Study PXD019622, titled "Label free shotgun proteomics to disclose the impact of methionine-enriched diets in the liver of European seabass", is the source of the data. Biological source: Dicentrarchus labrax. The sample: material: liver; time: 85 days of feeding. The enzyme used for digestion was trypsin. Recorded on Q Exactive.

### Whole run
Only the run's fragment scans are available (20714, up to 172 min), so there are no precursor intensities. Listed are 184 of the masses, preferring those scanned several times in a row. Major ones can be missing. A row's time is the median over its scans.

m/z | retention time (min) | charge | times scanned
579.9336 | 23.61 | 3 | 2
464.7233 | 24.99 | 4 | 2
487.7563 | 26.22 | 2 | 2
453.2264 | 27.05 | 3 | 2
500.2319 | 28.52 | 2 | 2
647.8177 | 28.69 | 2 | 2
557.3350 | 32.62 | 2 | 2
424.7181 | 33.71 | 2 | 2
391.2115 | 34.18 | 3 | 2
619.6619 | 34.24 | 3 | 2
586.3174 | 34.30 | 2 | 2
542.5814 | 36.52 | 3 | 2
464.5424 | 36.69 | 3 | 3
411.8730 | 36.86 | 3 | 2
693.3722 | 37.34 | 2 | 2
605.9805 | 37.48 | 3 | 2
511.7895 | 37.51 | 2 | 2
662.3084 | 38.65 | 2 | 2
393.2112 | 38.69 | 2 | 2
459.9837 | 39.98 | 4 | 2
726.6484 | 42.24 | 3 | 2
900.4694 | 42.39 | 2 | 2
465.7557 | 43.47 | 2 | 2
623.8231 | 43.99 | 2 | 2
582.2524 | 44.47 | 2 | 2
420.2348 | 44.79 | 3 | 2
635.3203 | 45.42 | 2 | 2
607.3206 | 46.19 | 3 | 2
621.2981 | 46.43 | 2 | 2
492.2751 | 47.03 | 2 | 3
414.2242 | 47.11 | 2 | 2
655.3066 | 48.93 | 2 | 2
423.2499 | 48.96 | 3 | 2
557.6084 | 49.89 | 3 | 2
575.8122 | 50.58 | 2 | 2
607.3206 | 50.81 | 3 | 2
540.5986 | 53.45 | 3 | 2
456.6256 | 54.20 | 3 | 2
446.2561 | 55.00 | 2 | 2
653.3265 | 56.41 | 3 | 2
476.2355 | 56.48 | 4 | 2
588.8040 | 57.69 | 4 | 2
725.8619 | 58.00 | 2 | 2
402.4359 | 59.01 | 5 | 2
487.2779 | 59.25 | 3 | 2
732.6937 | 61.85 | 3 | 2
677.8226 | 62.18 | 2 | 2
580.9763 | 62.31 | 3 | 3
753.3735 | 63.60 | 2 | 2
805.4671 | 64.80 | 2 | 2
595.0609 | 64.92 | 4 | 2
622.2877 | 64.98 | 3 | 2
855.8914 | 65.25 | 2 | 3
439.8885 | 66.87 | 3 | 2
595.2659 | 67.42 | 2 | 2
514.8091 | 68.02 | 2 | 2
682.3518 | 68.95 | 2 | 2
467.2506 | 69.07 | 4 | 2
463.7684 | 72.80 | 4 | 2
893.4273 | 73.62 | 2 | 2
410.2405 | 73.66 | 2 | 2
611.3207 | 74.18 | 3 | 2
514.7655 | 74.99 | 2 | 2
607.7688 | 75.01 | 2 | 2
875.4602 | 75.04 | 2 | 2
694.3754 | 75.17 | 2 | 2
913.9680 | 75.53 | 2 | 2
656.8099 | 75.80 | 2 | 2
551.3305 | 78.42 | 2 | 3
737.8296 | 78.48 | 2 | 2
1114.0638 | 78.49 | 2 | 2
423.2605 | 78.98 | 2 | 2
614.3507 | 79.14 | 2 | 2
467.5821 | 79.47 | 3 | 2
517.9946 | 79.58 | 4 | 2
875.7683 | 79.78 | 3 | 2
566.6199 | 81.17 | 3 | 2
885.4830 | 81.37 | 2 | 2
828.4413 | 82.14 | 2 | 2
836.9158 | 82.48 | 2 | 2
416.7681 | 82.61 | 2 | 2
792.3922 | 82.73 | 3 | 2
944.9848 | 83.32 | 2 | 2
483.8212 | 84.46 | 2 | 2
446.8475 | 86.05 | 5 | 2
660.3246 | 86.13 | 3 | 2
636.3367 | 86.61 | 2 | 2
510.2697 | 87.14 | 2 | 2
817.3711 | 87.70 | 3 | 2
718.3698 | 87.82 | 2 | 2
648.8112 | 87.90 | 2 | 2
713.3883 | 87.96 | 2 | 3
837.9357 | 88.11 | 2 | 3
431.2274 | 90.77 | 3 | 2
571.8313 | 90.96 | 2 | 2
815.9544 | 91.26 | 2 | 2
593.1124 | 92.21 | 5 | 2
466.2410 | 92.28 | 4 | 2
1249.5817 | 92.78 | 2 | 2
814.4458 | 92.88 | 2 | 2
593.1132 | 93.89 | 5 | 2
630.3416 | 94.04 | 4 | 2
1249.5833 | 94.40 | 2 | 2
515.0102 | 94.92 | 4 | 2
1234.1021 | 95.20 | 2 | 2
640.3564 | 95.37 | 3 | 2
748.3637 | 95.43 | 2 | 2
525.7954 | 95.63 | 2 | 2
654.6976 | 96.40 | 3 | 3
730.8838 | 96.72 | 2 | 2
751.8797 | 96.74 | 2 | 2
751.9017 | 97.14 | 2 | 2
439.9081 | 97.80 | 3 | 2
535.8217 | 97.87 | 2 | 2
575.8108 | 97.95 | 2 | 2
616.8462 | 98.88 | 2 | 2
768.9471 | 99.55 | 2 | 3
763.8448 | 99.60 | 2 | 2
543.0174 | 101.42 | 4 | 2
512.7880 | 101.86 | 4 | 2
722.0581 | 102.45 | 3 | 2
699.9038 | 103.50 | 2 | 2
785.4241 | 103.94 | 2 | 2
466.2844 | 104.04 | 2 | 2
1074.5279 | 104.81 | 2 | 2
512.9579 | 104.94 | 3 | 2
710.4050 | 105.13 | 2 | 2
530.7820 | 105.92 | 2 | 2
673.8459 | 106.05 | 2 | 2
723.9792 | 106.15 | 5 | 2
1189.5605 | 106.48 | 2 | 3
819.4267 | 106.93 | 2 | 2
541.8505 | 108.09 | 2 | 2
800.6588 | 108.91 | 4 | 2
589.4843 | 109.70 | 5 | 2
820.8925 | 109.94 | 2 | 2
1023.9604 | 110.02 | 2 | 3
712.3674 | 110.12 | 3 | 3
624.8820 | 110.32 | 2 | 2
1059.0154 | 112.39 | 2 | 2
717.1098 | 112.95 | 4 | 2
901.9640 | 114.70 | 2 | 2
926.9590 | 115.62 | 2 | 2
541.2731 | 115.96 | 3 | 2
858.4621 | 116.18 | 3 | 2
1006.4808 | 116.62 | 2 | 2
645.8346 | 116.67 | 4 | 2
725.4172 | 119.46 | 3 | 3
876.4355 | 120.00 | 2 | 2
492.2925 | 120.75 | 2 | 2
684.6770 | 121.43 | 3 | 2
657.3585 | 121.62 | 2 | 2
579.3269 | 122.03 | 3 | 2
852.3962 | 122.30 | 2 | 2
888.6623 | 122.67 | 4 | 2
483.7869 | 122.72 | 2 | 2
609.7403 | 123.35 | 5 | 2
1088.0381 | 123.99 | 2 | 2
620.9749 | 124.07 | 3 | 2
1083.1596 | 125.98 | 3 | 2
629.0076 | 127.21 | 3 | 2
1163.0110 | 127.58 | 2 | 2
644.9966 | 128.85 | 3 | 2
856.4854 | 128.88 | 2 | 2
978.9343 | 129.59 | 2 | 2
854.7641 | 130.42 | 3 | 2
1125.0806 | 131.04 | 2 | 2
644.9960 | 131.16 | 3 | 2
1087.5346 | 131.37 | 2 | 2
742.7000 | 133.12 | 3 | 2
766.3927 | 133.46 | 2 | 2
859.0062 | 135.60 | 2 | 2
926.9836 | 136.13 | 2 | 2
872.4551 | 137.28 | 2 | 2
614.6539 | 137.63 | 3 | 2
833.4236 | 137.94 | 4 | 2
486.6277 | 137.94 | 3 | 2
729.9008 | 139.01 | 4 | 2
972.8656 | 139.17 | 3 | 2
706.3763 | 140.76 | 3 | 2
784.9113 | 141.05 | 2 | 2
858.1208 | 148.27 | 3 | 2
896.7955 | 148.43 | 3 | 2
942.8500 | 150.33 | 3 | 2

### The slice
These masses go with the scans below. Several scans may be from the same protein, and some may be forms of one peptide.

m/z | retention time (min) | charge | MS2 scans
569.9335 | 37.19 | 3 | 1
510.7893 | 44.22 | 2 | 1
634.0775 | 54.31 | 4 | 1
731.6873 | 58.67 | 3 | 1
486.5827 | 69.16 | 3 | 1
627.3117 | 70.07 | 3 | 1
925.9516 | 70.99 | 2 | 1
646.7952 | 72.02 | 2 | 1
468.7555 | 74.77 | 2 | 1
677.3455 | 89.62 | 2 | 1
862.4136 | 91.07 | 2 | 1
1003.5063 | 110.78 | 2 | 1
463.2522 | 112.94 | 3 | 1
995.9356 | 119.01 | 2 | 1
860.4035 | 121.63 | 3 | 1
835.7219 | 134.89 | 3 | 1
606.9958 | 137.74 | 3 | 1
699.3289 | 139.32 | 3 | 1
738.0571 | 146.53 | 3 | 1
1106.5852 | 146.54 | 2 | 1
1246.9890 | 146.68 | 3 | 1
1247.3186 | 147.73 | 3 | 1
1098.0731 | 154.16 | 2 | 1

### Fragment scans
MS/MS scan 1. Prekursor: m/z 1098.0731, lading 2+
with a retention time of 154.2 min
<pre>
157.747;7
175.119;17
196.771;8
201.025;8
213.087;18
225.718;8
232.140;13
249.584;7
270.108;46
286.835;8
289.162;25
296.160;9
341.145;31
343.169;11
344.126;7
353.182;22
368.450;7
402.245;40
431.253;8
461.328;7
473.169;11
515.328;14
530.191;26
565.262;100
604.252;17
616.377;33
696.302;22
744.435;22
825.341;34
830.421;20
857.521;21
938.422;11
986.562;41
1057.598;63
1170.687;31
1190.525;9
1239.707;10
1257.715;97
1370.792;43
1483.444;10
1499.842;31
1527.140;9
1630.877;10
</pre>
Fragment annotation: 175.119 is y1, 213.087 is int. PD, 270.108 is int. GPD, 289.162 is y2, 296.160 is b3, 341.145 is int. AGPD, 344.126 is int. PDM, 353.182 is b4, 402.245 is y3, 473.169 is int. PDME, 515.328 is y4, 565.262 is b6, 616.377 is y5, 696.302 is b7, 744.435 is y6, 825.341 is b8, 857.521 is y7, 938.422 is b9, 986.562 is y8, 1057.598 is y9, 1170.687 is y10, 1239.707 is y11-H2O, 1257.715 is y11, 1370.792 is y12, 1499.842 is y13, 1630.877 is y14
Top candidate: (pyro)-QLAGPDMEISLAELQTILNR (0.99)
Source protein: Calpain-1 catalytic subunit (capn1, A0A8C4HFM4)

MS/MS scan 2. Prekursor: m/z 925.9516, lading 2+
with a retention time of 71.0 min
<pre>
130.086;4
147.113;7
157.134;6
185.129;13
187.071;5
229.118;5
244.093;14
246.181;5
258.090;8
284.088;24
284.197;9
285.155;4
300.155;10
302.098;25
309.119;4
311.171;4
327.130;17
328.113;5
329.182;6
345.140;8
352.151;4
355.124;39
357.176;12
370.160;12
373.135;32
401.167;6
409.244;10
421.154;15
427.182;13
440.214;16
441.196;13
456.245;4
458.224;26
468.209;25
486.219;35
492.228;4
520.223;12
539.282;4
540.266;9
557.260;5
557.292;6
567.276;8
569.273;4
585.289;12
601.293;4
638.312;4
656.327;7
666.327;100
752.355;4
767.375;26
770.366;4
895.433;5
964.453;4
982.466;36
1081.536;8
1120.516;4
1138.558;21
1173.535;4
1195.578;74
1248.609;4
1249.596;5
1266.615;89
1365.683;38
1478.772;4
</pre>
Fragment annotation: 130.086 is y1-NH3, 147.113 is y1, 157.134 is int. AL-CO, 185.129 is int. AL, 187.071 is b2, 244.093 is int. GDA, 246.181 is y2, 258.090 is int. PC(cam), 284.088 is b3-H2O, 284.197 is int. ALV, 285.155 is int. VAGG, 300.155 is int. DAL, 302.098 is b3, 345.140 is a4, 355.124 is b4-H2O, 357.176 is int. GDAL, 373.135 is b4, 409.244 is y3, 421.154 is int. PC(cam)Y, 458.224 is a5, 468.209 is b5-H2O, 486.219 is b5, 520.223 is int. PC(cam)YV, 557.292 is a6, 567.276 is b6-H2O, 569.273 is y4, 585.289 is b6, 638.312 is b7-H2O, 656.327 is b7, 666.327 is y5, 752.355 is b9-H2O, 767.375 is y6, 770.366 is b9, 895.433 is y7, 964.453 is y8-H2O, 982.466 is y8, 1081.536 is y9, 1138.558 is y10, 1195.578 is y11, 1248.609 is y12-H2O, 1249.596 is y12-NH3, 1266.615 is y12, 1365.683 is y13, 1478.772 is y14
Top candidate: EGDALVAGGVSQTPC(cam)YVK (0.99)
Source protein: a variant or close relative of Hcy-binding domain-containing protein (A0A8C4NYQ9)

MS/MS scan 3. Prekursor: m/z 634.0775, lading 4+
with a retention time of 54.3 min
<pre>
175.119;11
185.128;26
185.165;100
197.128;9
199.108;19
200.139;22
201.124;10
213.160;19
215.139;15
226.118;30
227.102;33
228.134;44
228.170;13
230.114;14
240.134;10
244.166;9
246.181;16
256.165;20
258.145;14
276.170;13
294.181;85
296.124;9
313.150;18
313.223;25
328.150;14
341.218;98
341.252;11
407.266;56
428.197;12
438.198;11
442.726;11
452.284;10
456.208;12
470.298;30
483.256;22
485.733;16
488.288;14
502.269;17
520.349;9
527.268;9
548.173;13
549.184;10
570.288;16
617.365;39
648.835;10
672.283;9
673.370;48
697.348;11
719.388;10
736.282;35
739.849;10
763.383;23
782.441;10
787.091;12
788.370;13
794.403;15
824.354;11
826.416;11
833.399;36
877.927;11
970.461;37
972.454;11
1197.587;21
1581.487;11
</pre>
Fragment annotation: 185.165 is a2, 213.160 is b2, 228.170 is y2-H2O, 246.181 is y2, 313.150 is int. PQS, 328.150 is int. PET, 341.252 is b3, 428.197 is int. PC(cam)GL, 452.284 is b4-H2O, 456.208 is int. PETQ, 470.298 is b4, 483.256 is int. KEPQ, 485.733 is y8^2, 527.268 is int. PC(cam)GLV, 648.835 is y11^2, 673.370 is y6, 763.383 is y13^2, 782.441 is b7, 833.399 is y7, 970.461 is y8, 1197.587 is y10
Top candidate: LVKEPQSPETQVNIHC(cam)PC(cam)GLVK (0.99)
Source protein: trans-L-3-hydroxyproline dehydratase (LOC127368129, A0A8C4F3H9)

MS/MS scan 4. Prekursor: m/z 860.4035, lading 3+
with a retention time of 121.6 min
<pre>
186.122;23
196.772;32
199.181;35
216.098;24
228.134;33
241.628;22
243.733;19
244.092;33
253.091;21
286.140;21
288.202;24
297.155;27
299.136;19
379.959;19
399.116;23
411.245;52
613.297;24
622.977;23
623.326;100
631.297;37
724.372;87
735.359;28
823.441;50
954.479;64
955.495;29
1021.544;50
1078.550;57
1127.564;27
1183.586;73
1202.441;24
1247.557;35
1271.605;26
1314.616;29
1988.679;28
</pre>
Fragment annotation: 216.098 is int. SQ, 228.134 is b3, 253.091 is int. DH, 411.245 is y3, 623.326 is y5, 724.372 is y6, 823.441 is y7, 954.479 is y8, 1183.586 is y11, 1247.557 is b12-H2O, 1314.616 is y12
Top candidate: GLGFSSSSQWDLMGTAMVTPDHVR (0.90)
Source protein: Lectin, mannose-binding 2-like b (LOC127375564, A0A8P4KPY5)

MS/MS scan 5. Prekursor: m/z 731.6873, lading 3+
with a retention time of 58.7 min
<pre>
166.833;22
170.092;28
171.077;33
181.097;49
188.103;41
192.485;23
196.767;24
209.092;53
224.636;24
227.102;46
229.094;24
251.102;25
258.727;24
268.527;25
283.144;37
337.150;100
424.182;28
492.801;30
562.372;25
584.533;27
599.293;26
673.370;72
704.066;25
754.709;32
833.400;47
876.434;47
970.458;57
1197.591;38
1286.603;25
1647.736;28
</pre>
Relative to scan 3, the neutral mass is about 340.24 Da lighter. Shared peaks include that scan's y6, y7, y8 and y10.
Fragment annotation: 209.092 is b2-H2O, 227.102 is b2, 337.150 is b3-H2O, 424.182 is b4-H2O, 599.293 is y10^2, 673.370 is y6, 833.400 is y7, 876.434 is y15^2, 970.458 is y8, 1197.591 is y10
Top candidate: EPQSPETQVNIHC(cam)PC(cam)GLVK (0.90)
Source protein: trans-L-3-hydroxyproline dehydratase (LOC127368129, A0A8C4F3H9)

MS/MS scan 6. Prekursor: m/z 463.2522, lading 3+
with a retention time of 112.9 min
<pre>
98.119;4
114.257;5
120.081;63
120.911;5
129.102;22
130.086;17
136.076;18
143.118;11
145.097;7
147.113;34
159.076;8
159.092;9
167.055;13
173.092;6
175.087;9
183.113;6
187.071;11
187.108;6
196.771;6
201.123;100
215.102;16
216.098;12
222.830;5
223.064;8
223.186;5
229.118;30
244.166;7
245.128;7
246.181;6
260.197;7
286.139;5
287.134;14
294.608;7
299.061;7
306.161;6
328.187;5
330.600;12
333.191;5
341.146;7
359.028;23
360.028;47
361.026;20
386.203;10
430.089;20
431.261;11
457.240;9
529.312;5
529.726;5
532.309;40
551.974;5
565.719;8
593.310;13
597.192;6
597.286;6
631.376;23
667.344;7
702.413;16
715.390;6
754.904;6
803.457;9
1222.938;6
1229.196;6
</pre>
Fragment annotation: 129.102 is y1-H2O, 130.086 is y1-NH3, 147.113 is y1, 201.123 is a2, 229.118 is b2, 246.181 is y2, 286.139 is int. VDA, 287.134 is int. TNA, 328.187 is b3, 386.203 is int. AVTN, 431.261 is y4, 532.309 is y5, 631.376 is y6, 702.413 is y7, 803.457 is y8
Top candidate: DLVDAATAVTNAVK (0.99)
Source protein: trans-L-3-hydroxyproline dehydratase (LOC127368129, A0A8C4F3H9)

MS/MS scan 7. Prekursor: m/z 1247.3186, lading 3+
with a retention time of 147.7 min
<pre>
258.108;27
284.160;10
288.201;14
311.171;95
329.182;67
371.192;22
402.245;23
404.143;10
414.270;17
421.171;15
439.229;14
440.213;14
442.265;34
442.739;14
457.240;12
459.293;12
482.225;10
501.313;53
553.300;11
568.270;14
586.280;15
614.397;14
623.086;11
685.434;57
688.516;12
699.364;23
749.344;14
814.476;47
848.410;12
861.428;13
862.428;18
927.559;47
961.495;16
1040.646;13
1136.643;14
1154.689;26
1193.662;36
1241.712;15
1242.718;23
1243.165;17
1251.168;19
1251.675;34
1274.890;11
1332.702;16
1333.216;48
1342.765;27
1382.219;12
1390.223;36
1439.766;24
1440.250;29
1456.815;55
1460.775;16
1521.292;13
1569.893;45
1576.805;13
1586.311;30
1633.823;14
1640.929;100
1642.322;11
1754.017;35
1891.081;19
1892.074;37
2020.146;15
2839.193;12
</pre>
Fragment annotation: 258.108 is int. QE, 288.201 is y2, 311.171 is b3-H2O, 329.182 is b3, 371.192 is int. IQE, 402.245 is y3, 414.270 is a4, 421.171 is int. QEY, 442.265 is b4, 457.240 is int. SQIQ, 501.313 is y4, 553.300 is b5-NH3, 614.397 is y5, 685.434 is y6, 699.364 is b6, 814.476 is y7, 862.428 is b7, 927.559 is y8, 961.495 is b8, 1040.646 is y9, 1136.643 is y21^2, 1154.689 is y10, 1193.662 is y23^2, 1241.712 is y11, 1251.168 is y24^2, 1251.675 is y24^2 M+1, 1332.702 is y25^2, 1342.765 is y12, 1390.223 is y26^2, 1439.766 is y27^2, 1456.815 is y13, 1521.292 is y28^2, 1569.893 is y14, 1576.805 is y29-H2O^2, 1640.929 is y15, 1754.017 is y16, 1891.081 is y17, 1892.074 is y17 M+1
Top candidate: ISQIQEYVDYN(deam)GGPGVQHIALNTSNIIEAIVNLR (0.99)
Source protein: 4-hydroxyphenylpyruvate dioxygenase (hpda, A0A8C4GVK9)

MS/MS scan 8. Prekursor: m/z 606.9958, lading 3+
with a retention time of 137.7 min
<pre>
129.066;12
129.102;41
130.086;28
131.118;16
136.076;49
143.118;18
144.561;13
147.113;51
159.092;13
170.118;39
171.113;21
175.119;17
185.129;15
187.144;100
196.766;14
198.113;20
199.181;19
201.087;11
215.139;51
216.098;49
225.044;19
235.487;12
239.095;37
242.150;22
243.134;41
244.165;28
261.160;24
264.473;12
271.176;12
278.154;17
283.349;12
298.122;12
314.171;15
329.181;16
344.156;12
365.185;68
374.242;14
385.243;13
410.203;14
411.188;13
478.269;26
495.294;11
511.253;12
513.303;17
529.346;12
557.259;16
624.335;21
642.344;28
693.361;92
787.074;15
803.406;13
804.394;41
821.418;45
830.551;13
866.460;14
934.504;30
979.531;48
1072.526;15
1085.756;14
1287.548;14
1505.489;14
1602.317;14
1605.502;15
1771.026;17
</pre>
Fragment annotation: none made
Top candidate: unknown

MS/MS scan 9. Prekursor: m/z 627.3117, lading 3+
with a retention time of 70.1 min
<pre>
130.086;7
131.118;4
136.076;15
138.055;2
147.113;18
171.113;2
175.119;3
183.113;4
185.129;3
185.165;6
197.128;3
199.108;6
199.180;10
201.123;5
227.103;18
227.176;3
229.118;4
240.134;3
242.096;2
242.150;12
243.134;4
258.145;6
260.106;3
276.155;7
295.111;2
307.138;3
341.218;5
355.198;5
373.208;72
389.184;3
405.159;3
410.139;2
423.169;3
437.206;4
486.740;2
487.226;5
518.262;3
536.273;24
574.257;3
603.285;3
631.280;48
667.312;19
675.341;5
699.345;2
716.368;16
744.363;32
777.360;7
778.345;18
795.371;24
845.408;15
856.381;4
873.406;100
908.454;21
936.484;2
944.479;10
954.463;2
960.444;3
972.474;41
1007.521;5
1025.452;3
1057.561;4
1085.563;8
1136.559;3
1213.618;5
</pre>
Fragment annotation: 130.086 is y1-NH3, 136.076 is immonium Y, 147.113 is y1, 171.113 is int. GL, 199.108 is int. PE-CO, 201.123 is int. EV-CO, 227.103 is int. PE, 229.118 is int. EV, 242.150 is int. IQ, 243.134 is int. LE, 258.145 is y2-H2O, 260.106 is int. QM, 276.155 is y2, 295.111 is int. MY, 307.138 is b6-H2O^2, 341.218 is int. VIQ, 355.198 is y3-H2O, 373.208 is y3, 389.184 is y6-H2O^2, 423.169 is int. QMY, 437.206 is b8^2, 486.740 is b9^2, 487.226 is b4, 518.262 is y4-H2O, 536.273 is y4, 574.257 is b5, 603.285 is a6, 631.280 is b6, 667.312 is y5, 716.368 is a7, 744.363 is b7, 777.360 is y6-H2O, 778.345 is y6-NH3, 795.371 is y6, 845.408 is a8, 856.381 is b8-NH3, 873.406 is b8, 908.454 is y7, 944.479 is a9, 954.463 is b9-H2O, 972.474 is b9, 1007.521 is y8, 1057.561 is a10, 1085.563 is b10, 1136.559 is y9, 1213.618 is b11
Top candidate: RSNESGLEVIQMYPEK (0.99)
Source protein: Apoptosis-inducing factor 1, mitochondrial (aifm1, A0A8C4I295)

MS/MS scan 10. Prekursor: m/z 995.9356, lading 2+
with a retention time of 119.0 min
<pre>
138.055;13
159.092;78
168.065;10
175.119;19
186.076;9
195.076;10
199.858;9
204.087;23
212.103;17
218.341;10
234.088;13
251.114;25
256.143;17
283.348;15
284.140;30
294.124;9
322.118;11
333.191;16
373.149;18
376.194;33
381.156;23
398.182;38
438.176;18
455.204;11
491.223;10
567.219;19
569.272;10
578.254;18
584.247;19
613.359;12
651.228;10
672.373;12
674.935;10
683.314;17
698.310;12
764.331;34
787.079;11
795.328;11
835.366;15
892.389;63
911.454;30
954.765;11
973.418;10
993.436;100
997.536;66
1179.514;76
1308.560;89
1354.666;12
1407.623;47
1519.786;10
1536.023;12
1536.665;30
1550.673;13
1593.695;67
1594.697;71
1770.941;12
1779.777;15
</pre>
Fragment annotation: 159.092 is immonium W, 175.119 is y1, 195.076 is b2-NH3, 212.103 is b2, 256.143 is int. PW-CO, 284.140 is int. PW, 373.149 is int. WGE, 376.194 is y3, 381.156 is b3-NH3, 398.182 is b3, 438.176 is b4-NH3, 455.204 is b4, 491.223 is y4, 567.219 is b5-NH3, 569.272 is int. PWGEV, 578.254 is y5, 584.247 is b5, 683.314 is b6, 698.310 is int. PWGEVE, 764.331 is y6, 795.328 is b7-NH3, 835.366 is y7, 892.389 is y8, 993.436 is y9, 1179.514 is y10, 1308.560 is y11, 1407.623 is y12, 1536.665 is y13, 1593.695 is y14, 1594.697 is y14 M+1, 1779.777 is y15
Top candidate: NPWGEVEWTGAWSDNSR (0.99)
Source protein: Calpain-1 catalytic subunit (capn1, A0A8C4HFM4)

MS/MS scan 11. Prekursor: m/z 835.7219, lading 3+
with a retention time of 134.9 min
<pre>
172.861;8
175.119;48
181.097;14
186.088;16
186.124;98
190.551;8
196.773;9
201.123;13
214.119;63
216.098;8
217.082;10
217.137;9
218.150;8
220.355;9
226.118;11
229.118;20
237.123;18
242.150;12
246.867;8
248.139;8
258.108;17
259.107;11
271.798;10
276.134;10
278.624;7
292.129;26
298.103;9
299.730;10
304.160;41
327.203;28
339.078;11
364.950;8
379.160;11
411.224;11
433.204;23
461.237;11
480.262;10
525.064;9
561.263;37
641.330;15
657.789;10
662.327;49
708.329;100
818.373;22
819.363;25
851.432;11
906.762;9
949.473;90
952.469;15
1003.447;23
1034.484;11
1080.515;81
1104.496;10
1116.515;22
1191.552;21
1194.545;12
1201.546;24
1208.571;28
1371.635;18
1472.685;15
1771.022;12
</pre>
Fragment annotation: 175.119 is y1, 186.088 is int. GQ, 186.124 is a2, 214.119 is b2, 242.150 is int. LQ, 248.139 is int. QF-CO, 258.108 is int. QE, 276.134 is int. QF, 292.129 is int. YQ, 304.160 is y2, 327.203 is b3, 433.204 is y3, 561.263 is y4, 641.330 is b6, 708.329 is y5, 818.373 is y6-H2O, 819.363 is y6-NH3, 949.473 is y7, 1080.515 is y8, 1116.515 is b11-H2O, 1191.552 is y9-NH3, 1208.571 is y9, 1371.635 is y10, 1472.685 is y11
Top candidate: NVIGQEGMGFTYQMLQFQEER (0.99)
Source protein: Zgc:85777 (zgc:85777, A0A8P4FYT5)

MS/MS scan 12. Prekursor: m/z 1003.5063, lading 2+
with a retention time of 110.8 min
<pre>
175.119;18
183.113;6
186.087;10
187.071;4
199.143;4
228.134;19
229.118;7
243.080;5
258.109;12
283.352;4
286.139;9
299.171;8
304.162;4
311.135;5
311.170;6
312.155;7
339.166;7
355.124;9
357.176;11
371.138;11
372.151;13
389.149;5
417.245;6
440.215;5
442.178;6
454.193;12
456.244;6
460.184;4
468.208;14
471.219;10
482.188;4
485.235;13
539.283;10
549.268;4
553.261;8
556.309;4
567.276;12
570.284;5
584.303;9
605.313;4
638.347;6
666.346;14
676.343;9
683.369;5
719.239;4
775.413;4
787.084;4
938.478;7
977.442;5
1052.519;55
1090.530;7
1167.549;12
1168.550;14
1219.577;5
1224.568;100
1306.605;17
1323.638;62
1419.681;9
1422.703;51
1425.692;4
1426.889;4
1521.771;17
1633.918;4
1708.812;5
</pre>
Fragment annotation: 175.119 is y1, 186.087 is int. NA, 187.071 is int. GE, 199.143 is int. VV, 228.134 is b2, 229.118 is int. EV, 258.109 is int. AGE, 286.139 is int. GEV, 299.171 is b3, 304.162 is y2, 339.166 is b4-NH3, 357.176 is int. AGEV, 372.151 is int. NAGE, 417.245 is y3, 468.208 is b5-NH3, 485.235 is b5, 556.309 is a6, 567.276 is b6-NH3, 584.303 is b6, 666.346 is b7-NH3, 676.343 is y5, 683.369 is b7, 775.413 is y6, 938.478 is y7, 1052.519 is y9, 1167.549 is y10, 1168.550 is y10 M+1, 1224.568 is y11, 1306.605 is y12-NH3, 1323.638 is y12, 1422.703 is y13, 1521.771 is y14
Top candidate: LNAGEVVVGDGGYVMQLER (0.98)
Source protein: Hcy-binding domain-containing protein (A0A8C4NYQ9)

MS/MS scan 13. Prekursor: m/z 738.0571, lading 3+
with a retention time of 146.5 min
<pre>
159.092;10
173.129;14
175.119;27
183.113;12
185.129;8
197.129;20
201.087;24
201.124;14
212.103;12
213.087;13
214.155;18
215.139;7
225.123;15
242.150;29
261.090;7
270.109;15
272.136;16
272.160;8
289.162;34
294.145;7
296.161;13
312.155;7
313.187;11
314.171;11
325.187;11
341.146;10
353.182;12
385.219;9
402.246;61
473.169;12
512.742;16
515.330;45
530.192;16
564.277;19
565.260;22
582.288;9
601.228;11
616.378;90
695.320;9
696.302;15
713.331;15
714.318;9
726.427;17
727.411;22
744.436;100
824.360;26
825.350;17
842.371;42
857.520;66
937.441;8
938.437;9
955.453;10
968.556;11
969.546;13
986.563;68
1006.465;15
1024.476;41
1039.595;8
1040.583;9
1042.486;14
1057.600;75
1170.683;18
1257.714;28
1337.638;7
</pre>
Relative to scan 1, the neutral mass is about 17.02 Da heavier. The peaks in common include that scan's y4, y5, y6, y7, y8, y9, y10 and y11. Moved by the same mass: that scan's b6 to 582.288, b7 to 713.331, b8 to 842.371, b9 to 955.453.
Fragment annotation: 173.129 is int. IS-CO, 175.119 is y1, 183.113 is int. IS-H2O, 185.129 is int. LA, 197.129 is int. TI-H2O, 201.087 is int. AE, 201.124 is int. IS, 213.087 is int. PD, 214.155 is a2, 215.139 is int. TI, 225.123 is b2-NH3, 242.150 is b2, 261.090 is int. ME, 270.109 is int. GPD, 272.136 is y2-NH3, 272.160 is int. SLA, 289.162 is y2, 296.161 is b3-NH3, 313.187 is b3, 314.171 is int. LAE, 341.146 is int. AGPD, 353.182 is b4-NH3, 385.219 is y3-NH3, 402.246 is y3, 473.169 is int. PDME, 515.330 is y4, 564.277 is b6-H2O, 565.260 is b6-NH3, 582.288 is b6, 616.378 is y5, 695.320 is b7-H2O, 696.302 is b7-NH3, 713.331 is b7, 726.427 is y6-H2O, 727.411 is y6-NH3, 744.436 is y6, 824.360 is b8-H2O, 825.350 is b8-NH3, 842.371 is b8, 857.520 is y7, 937.441 is b9-H2O, 938.437 is b9-NH3, 955.453 is b9, 968.556 is y8-H2O, 986.563 is y8, 1024.476 is b10-H2O, 1039.595 is y9-H2O, 1040.583 is y9-NH3, 1042.486 is b10, 1057.600 is y9, 1170.683 is y10, 1257.714 is y11, 1337.638 is b13-H2O
Top candidate: QLAGPDMEISLAELQTILNR (0.99)
Source protein: Calpain-1 catalytic subunit (capn1, A0A8C4HFM4)

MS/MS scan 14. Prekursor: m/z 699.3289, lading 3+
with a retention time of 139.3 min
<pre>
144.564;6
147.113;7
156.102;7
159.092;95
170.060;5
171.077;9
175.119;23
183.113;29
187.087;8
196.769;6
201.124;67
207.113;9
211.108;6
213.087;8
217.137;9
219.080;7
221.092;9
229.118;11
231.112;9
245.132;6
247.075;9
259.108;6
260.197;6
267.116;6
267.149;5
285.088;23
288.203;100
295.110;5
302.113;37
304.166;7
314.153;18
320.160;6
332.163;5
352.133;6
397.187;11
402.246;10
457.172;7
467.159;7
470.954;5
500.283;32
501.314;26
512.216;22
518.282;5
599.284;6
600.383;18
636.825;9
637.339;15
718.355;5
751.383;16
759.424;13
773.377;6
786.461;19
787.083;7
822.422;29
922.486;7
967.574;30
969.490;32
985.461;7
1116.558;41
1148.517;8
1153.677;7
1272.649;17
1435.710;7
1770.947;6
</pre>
Fragment annotation: 159.092 is immonium W, 175.119 is y1, 201.124 is a2, 211.108 is b2-H2O, 213.087 is int. PD, 219.080 is int. DM-CO, 221.092 is int. YG, 229.118 is b2, 247.075 is int. DM, 267.116 is int. MY-CO, 288.203 is y2, 295.110 is int. MY, 302.113 is int. WD, 304.166 is int. GVF, 320.160 is int. YGV, 352.133 is int. MYG, 397.187 is b3-H2O, 467.159 is int. DMYG, 500.283 is y4, 512.216 is b4-H2O, 636.825 is y11^2, 637.339 is y5, 718.355 is y12^2, 751.383 is y6, 822.422 is y7, 969.490 is y8, 1116.558 is y9, 1272.649 is y11, 1435.710 is y12
Top candidate: EVWDMYGVFFANHPDLR (0.99)
Source protein: NADH dehydrogenase [ubiquinone] iron-sulfur protein 3, mitochondrial (A0A8P4GGV7)

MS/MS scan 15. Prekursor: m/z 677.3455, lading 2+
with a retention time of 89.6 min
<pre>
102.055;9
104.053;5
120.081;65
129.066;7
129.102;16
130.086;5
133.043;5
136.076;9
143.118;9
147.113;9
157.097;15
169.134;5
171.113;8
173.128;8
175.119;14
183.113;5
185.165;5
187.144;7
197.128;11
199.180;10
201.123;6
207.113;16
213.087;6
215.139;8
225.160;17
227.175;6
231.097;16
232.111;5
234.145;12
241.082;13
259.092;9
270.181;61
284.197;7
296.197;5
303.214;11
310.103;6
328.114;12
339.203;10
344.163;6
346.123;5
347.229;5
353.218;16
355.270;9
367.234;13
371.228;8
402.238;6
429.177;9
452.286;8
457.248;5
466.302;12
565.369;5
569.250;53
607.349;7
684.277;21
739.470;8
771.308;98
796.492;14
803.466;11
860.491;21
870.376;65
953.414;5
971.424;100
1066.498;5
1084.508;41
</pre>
Fragment annotation: 120.081 is immonium F, 129.102 is a2, 133.043 is immonium C(cam), 143.118 is int. GI-CO, 157.097 is b2, 171.113 is int. GI, 173.128 is int. TV-CO, 175.119 is y1, 183.113 is int. TV-H2O, 187.144 is int. LT-CO, 197.128 is int. LT-H2O, 199.180 is int. IL-CO, 201.123 is int. TV, 215.139 is int. LT, 227.175 is int. IL, 270.181 is b3, 284.197 is int. GIL, 466.302 is b5-H2O, 565.369 is b6-H2O, 569.250 is y4, 684.277 is y5, 771.308 is y6, 870.376 is y7, 953.414 is y8-H2O, 971.424 is y8, 1066.498 is y9-H2O, 1084.508 is y9
Top candidate: VGILTVSDSC(cam)FR (0.99)
Source protein: Gephyrin (A0A8C4EKL2)

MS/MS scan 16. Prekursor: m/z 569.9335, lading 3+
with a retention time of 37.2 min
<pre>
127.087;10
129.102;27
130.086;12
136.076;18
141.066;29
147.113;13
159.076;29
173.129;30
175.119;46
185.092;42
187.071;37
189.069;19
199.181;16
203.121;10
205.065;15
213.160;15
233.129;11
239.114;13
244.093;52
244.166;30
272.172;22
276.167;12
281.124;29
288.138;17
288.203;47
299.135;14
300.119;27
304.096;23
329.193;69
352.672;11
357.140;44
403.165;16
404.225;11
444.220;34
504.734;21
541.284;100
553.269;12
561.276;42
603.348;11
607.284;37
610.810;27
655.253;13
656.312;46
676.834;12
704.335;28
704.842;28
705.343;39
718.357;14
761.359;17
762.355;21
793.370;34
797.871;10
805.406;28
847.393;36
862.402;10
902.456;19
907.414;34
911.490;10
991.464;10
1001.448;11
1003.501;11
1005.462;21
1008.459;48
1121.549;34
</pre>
Fragment annotation: 175.119 is y1, 185.092 is b2, 244.093 is int. ADG, 276.167 is y2, 288.138 is int. GMV, 300.119 is b3, 304.096 is int. DGM, 357.140 is b4, 403.165 is int. DGMV, 404.225 is y3, 504.734 is y8^2, 541.284 is y4, 561.276 is y9^2, 610.810 is y10^2, 656.312 is y5, 704.842 is y12^2, 705.343 is y12^2 M+1, 762.355 is y13^2, 793.370 is y6, 797.871 is y14^2, 907.414 is y7, 1008.459 is y8, 1121.549 is y9
Top candidate: (ac)-AADGMVLTNHDHQTR (0.99)
Source protein: Gephyrin (A0A8C4EKL2)

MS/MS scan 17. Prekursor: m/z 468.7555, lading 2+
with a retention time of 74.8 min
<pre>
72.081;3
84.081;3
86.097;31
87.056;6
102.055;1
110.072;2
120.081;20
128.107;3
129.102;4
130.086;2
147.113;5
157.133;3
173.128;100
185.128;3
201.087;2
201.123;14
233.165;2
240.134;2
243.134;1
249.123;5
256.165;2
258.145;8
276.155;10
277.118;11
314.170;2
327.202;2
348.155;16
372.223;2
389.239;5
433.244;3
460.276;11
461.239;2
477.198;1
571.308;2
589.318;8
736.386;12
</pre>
Fragment annotation: 84.081 is immonium K-NH3, 86.097 is immonium L/I, 102.055 is immonium E, 120.081 is immonium F, 129.102 is y1-H2O, 130.086 is y1-NH3, 147.113 is y1, 157.133 is int. AI-CO, 173.128 is a2, 185.128 is int. AI, 201.087 is int. EA, 201.123 is b2, 243.134 is int. IE, 249.123 is int. FE-CO, 258.145 is y2-H2O, 276.155 is y2, 277.118 is int. FE, 314.170 is int. EAI, 348.155 is int. FEA, 389.239 is y3, 460.276 is y4, 461.239 is int. LFEA, 571.308 is y5-H2O, 589.318 is y5, 736.386 is y6
Top candidate: SLFEAIEK (0.99)
Source protein: 4-hydroxyphenylpyruvate dioxygenase (hpda, A0A8C4GVK9)

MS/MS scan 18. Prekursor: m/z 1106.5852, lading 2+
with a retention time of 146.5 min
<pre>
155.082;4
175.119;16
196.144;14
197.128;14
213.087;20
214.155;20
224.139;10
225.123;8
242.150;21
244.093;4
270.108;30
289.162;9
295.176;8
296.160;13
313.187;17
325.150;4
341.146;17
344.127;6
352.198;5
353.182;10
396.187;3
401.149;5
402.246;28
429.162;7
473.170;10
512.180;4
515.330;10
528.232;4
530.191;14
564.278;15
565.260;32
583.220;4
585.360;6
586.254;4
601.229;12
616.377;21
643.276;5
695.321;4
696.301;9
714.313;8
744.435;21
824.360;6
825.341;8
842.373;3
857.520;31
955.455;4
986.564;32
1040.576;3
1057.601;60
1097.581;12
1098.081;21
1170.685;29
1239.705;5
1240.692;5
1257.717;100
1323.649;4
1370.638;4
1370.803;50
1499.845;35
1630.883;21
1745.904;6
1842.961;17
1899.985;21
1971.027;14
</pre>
The same neutral mass as scan 13, at another charge and at about the same time. Shared peaks include that scan's y4, y5, y6, y7, y8, y9, y10 and y11.
Fragment annotation: 155.082 is int. GP, 175.119 is y1, 213.087 is int. PD, 214.155 is a2, 224.139 is b2-H2O, 225.123 is b2-NH3, 242.150 is b2, 270.108 is int. GPD, 289.162 is y2, 295.176 is b3-H2O, 296.160 is b3-NH3, 313.187 is b3, 341.146 is int. AGPD, 344.127 is int. PDM, 352.198 is b4-H2O, 353.182 is b4-NH3, 401.149 is int. GPDM, 402.246 is y3, 473.170 is int. PDME, 515.330 is y4, 564.278 is b6-H2O, 565.260 is b6-NH3, 586.254 is int. PDMEI, 616.377 is y5, 695.321 is b7-H2O, 696.301 is b7-NH3, 744.435 is y6, 824.360 is b8-H2O, 825.341 is b8-NH3, 842.373 is b8, 857.520 is y7, 955.455 is b9, 986.564 is y8, 1040.576 is y9-NH3, 1057.601 is y9, 1097.581 is parent-H2O^2, 1098.081 is parent-NH3^2, 1170.685 is y10, 1239.705 is y11-H2O, 1240.692 is y11-NH3, 1257.717 is y11, 1370.803 is y12, 1499.845 is y13, 1630.883 is y14, 1745.904 is y15, 1842.961 is y16, 1899.985 is y17, 1971.027 is y18
Top candidate: QLAGPDMEISLAELQTILNR (0.99)
Source protein: Calpain-1 catalytic subunit (capn1, A0A8C4HFM4)

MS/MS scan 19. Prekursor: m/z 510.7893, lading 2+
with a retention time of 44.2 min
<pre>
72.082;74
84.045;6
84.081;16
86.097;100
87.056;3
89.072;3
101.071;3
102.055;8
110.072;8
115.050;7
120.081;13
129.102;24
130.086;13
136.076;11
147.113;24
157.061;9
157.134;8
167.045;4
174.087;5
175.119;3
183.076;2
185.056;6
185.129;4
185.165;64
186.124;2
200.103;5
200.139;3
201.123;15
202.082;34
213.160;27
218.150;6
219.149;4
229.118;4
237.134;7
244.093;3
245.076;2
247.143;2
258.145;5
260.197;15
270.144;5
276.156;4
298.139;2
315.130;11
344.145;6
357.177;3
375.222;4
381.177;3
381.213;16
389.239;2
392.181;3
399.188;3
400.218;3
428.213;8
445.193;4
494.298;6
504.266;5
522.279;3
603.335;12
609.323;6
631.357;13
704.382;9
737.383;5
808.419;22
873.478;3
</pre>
Fragment annotation: 72.082 is immonium V, 84.045 is immonium Q-NH3, 84.081 is immonium K-NH3, 86.097 is immonium L/I, 101.071 is immonium Q, 129.102 is y1-H2O, 130.086 is y1-NH3, 136.076 is immonium Y, 147.113 is y1, 157.134 is int. LA-CO, 185.129 is int. LA, 185.165 is a2, 200.103 is int. AQ, 200.139 is y2-H2O, 201.123 is y2-NH3, 213.160 is b2, 218.150 is y2, 229.118 is int. DI, 244.093 is int. QD, 315.130 is int. AQD, 357.177 is int. QDI, 381.213 is y3, 392.181 is int. DIY, 428.213 is int. LAQD, 494.298 is y4, 609.323 is y5, 737.383 is y6, 808.419 is y7
Top candidate: VLAQDIYAK (0.99)
Source protein: Gephyrin (A0A8C4EKL2)

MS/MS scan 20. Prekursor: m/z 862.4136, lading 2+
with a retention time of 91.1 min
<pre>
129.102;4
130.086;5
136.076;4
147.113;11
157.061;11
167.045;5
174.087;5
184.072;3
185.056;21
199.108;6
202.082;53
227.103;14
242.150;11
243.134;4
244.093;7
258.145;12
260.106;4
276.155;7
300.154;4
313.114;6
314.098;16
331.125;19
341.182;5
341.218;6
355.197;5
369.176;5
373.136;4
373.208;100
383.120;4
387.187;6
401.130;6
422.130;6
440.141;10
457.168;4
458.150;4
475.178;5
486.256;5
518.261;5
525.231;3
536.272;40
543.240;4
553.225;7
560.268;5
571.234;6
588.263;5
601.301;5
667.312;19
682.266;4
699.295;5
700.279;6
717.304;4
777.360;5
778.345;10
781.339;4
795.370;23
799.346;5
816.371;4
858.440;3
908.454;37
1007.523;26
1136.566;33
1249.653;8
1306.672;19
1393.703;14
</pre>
Compared with scan 9, this peptide measures about 156.10 Da lighter. Recurring here: that scan's y2, y3, y4, y5, y6, y7, y8 and y9. Moved by the same mass: scan 9's b4 to 331.125 (b3 here), b6 to 475.178 (b5 here), b7 to 588.263 (b6 here), b8 to 717.304 (b7 here), b9 to 816.371 (b8 here).
Fragment annotation: 129.102 is y1-H2O, 130.086 is y1-NH3, 136.076 is immonium Y, 147.113 is y1, 174.087 is a2, 184.072 is b2-H2O, 185.056 is b2-NH3, 199.108 is int. PE-CO, 202.082 is b2, 227.103 is int. PE, 242.150 is int. IQ, 243.134 is int. LE, 244.093 is int. NE, 258.145 is y2-H2O, 260.106 is int. QM, 276.155 is y2, 300.154 is int. GLE, 313.114 is b3-H2O, 314.098 is b3-NH3, 331.125 is b3, 341.218 is int. VIQ, 355.197 is y3-H2O, 373.208 is y3, 387.187 is int. ESGL, 401.130 is b4-NH3, 457.168 is b5-H2O, 458.150 is b5-NH3, 475.178 is b5, 518.261 is y4-H2O, 536.272 is y4, 560.268 is y9-NH3^2, 571.234 is b6-NH3, 588.263 is b6, 667.312 is y5, 699.295 is b7-H2O, 700.279 is b7-NH3, 717.304 is b7, 777.360 is y6-H2O, 778.345 is y6-NH3, 795.370 is y6, 799.346 is b8-NH3, 816.371 is b8, 908.454 is y7, 1007.523 is y8, 1136.566 is y9, 1249.653 is y10, 1306.672 is y11, 1393.703 is y12
Top candidate: SNESGLEVIQMYPEK (0.99)
Source protein: Apoptosis-inducing factor 1, mitochondrial (aifm1, A0A8C4I295)

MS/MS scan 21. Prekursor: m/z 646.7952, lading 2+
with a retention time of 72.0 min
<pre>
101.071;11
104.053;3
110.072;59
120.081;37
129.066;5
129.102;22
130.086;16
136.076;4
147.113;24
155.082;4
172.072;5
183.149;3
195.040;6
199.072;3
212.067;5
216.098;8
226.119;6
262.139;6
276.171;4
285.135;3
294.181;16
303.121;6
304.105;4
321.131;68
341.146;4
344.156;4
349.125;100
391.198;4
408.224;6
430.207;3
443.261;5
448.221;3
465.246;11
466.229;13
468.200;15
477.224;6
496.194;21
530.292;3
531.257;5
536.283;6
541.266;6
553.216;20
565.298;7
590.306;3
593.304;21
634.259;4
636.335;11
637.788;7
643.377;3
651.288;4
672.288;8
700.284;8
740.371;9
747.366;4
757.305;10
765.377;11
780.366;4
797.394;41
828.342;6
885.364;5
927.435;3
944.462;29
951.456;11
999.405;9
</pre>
Fragment annotation: 101.071 is int. GA-CO, 110.072 is immonium H, 120.081 is immonium F, 129.066 is int. GA, 129.102 is y1-H2O, 130.086 is y1-NH3, 147.113 is y1, 172.072 is int. GN, 195.040 is b2-NH3, 212.067 is b2, 276.171 is y2-H2O, 285.135 is int. HF, 294.181 is y2, 321.131 is a3, 349.125 is b3, 391.198 is y3-NH3, 408.224 is y3, 448.221 is y4-NH3, 465.246 is y4, 468.200 is a4, 496.194 is b4, 536.283 is y5, 541.266 is y10^2, 553.216 is b5, 593.304 is y6, 637.788 is parent-H2O^2, 672.288 is a6, 700.284 is b6, 740.371 is y7, 757.305 is b7, 780.366 is y8-NH3, 797.394 is y8, 828.342 is b8, 885.364 is b9, 927.435 is y9-NH3, 944.462 is y9, 999.405 is b10
Top candidate: N(-nh3)NHFGFGAGNFK (0.35); alternatively NN(-nh3)HFGFGAGNFK (0.35); alternatively other (0.30)
The site of the modification is ambiguous.
Source protein: 4-hydroxyphenylpyruvate dioxygenase (hpda, A0A8C4GVK9), if the peptide is right

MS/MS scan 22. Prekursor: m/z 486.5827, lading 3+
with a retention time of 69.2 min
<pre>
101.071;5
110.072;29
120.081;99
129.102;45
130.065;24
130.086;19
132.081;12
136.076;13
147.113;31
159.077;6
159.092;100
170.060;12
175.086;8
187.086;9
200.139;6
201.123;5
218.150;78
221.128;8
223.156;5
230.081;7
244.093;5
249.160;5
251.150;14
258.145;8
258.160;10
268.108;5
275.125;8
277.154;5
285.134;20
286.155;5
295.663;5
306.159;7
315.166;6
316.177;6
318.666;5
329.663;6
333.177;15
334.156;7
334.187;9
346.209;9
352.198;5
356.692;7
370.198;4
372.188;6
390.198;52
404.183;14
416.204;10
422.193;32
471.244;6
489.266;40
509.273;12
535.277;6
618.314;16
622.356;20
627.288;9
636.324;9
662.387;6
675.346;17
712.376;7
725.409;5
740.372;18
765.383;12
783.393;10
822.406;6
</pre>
Fragment annotation: 110.072 is immonium H, 120.081 is immonium F, 129.102 is y1-H2O, 130.086 is y1-NH3, 147.113 is y1, 159.092 is immonium W, 187.086 is y4-NH3^2, 200.139 is y2-H2O, 201.123 is y2-NH3, 218.150 is y2, 223.156 is int. HL-CO, 244.093 is int. GN(deam)A, 251.150 is int. HL, 258.160 is int. WV-CO, 275.125 is int. HH, 285.134 is b2, 286.155 is int. WV, 306.159 is int. FW-CO, 315.166 is y3-H2O, 318.666 is b5^2, 329.663 is y6-NH3^2, 333.177 is y3, 334.156 is int. FW, 334.187 is int. HLT-H2O, 352.198 is int. HLT, 372.188 is y4-H2O, 390.198 is y4, 404.183 is b3-H2O, 422.193 is b3, 489.266 is y5, 535.277 is b4, 618.314 is b5-H2O, 636.324 is b5, 675.346 is y6, 765.383 is b6-H2O, 783.393 is b6, 822.406 is y7
Top candidate: FHHLTFWVGN(deam)AK (0.99)
Source protein: 4-hydroxyphenylpyruvate dioxygenase (hpda, A0A8C4GVK9)

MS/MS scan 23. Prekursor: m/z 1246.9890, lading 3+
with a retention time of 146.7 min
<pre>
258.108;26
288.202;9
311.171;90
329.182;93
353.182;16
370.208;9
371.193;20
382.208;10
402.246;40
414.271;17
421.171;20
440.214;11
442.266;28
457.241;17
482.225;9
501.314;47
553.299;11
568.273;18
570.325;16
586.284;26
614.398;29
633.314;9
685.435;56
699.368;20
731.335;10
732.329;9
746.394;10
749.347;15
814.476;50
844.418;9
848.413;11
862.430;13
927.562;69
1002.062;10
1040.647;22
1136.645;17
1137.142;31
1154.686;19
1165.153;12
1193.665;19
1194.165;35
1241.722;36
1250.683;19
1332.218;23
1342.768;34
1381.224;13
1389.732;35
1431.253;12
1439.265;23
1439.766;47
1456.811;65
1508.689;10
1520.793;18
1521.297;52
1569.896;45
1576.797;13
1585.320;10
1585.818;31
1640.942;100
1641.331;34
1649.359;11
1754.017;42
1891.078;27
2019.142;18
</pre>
Relative to scan 7, the neutral mass is about 0.99 Da lighter. Recurring here: scan 7's y12, y13, y14, y15, y16, y17, y21^2 and y23^2. Shifted by that mass, divided by the ion's charge: that scan's y24^2 to 1250.683, y25^2 to 1332.218, y26^2 to 1389.732, y27^2 to 1439.265, y28^2 to 1520.793.
Fragment annotation: 258.108 is int. QE, 288.202 is y2, 311.171 is b3-H2O, 329.182 is b3, 353.182 is int. IQE-H2O, 370.208 is int. QIQ, 371.193 is int. IQE, 382.208 is int. PGVQ, 402.246 is y3, 414.271 is a4, 421.171 is int. QEY, 442.266 is b4, 457.241 is int. SQIQ, 501.314 is y4, 553.299 is b5-NH3, 570.325 is b5, 614.398 is y5, 685.435 is y6, 699.368 is b6, 814.476 is y7, 844.418 is b7-H2O, 862.430 is b7, 927.562 is y8, 1040.647 is y9, 1136.645 is y21^2, 1137.142 is y21^2 M+1, 1154.686 is y10, 1165.153 is y22^2, 1193.665 is y23^2, 1194.165 is y23^2 M+1, 1241.722 is y11, 1250.683 is y24^2, 1332.218 is y25^2, 1342.768 is y12, 1381.224 is y26-NH3^2, 1389.732 is y26^2, 1439.265 is y27^2, 1439.766 is y27^2 M+1, 1456.811 is y13, 1520.793 is y28^2, 1521.297 is y28^2 M+1, 1569.896 is y14, 1576.797 is y29-NH3^2, 1585.320 is y29^2, 1585.818 is y29^2 M+1, 1640.942 is y15, 1649.359 is y30^2, 1754.017 is y16, 1891.078 is y17, 2019.142 is y18
Top candidate: ISQIQEYVDYNGGPGVQHIALNTSNIIEAIVNLR (0.99)
Source protein: 4-hydroxyphenylpyruvate dioxygenase (hpda, A0A8C4GVK9)

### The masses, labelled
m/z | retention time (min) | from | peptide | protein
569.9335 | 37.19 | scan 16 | (ac)-AADGMVLTNHDHQTR | Gephyrin (A0A8C4EKL2)
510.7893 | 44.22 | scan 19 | VLAQDIYAK | Gephyrin (A0A8C4EKL2)
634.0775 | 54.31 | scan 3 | LVKEPQSPETQVNIHC(cam)PC(cam)GLVK | trans-L-3-hydroxyproline dehydratase (A0A8C4F3H9)
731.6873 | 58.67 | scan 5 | EPQSPETQVNIHC(cam)PC(cam)GLVK | trans-L-3-hydroxyproline dehydratase (A0A8C4F3H9)
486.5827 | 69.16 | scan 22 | FHHLTFWVGN(deam)AK | hpda
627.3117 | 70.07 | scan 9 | RSNESGLEVIQMYPEK | aifm1
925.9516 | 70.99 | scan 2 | EGDALVAGGVSQTPC(cam)YVK | a variant or close relative of Hcy-binding domain-containing protein (A0A8C4NYQ9)
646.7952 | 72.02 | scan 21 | N(-nh3)NHFGFGAGNFK (only a guess) | hpda, if the peptide is right
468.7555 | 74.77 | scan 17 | SLFEAIEK | hpda
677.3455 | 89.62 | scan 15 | VGILTVSDSC(cam)FR | Gephyrin (A0A8C4EKL2)
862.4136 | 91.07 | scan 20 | SNESGLEVIQMYPEK | aifm1
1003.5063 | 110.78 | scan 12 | LNAGEVVVGDGGYVMQLER | Hcy-binding domain-containing protein (A0A8C4NYQ9)
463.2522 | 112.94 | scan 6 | DLVDAATAVTNAVK | trans-L-3-hydroxyproline dehydratase (A0A8C4F3H9)
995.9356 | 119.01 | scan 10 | NPWGEVEWTGAWSDNSR | capn1
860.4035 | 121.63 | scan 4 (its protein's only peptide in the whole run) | GLGFSSSSQWDLMGTAMVTPDHVR | Lectin, mannose-binding 2-like b (A0A8P4KPY5) (rests on one peptide)
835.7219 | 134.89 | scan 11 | NVIGQEGMGFTYQMLQFQEER | Zgc:85777 (A0A8P4FYT5)
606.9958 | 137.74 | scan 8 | unassigned | -
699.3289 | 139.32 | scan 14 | EVWDMYGVFFANHPDLR | NADH dehydrogenase [ubiquinone] iron-sulfur protein 3, mitochondrial (A0A8P4GGV7)
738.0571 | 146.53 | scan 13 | QLAGPDMEISLAELQTILNR | capn1
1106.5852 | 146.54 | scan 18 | QLAGPDMEISLAELQTILNR | capn1
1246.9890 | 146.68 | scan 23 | ISQIQEYVDYNGGPGVQHIALNTSNIIEAIVNLR | hpda
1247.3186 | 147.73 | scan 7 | ISQIQEYVDYN(deam)GGPGVQHIALNTSNIIEAIVNLR | hpda
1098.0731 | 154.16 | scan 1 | (pyro)-QLAGPDMEISLAELQTILNR | capn1

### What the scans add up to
- Scans 1, 10, 13 and 18: 2 peptides of Calpain-1 catalytic subunit (capn1, A0A8C4HFM4). These scans cover residues 292-308 and 546-565 of its 748 residues.
- Scans 2 and 12: 2 peptides of Hcy-binding domain-containing protein (A0A8C4NYQ9) or of its close relatives.
- Scans 3, 5 and 6: 3 peptides of trans-L-3-hydroxyproline dehydratase (LOC127368129, A0A8C4F3H9). These scans cover residues 113-134 and 201-214 of its 344 residues.
- Scans 7, 17, 22 and 23: 3 peptides of 4-hydroxyphenylpyruvate dioxygenase (hpda, A0A8C4GVK9). These scans cover residues 19-30, 250-283 and 367-374 of its 398 residues. Scan 21 may belong here too.
- Scans 9 and 20: 2 peptides of Apoptosis-inducing factor 1, mitochondrial (aifm1, A0A8C4I295). These scans cover residues 482-497 of its 771 residues.
- Scans 15, 16 and 19: 3 peptides of Gephyrin (A0A8C4EKL2). These scans cover residues 2-28 and 425-433 of its 840 residues.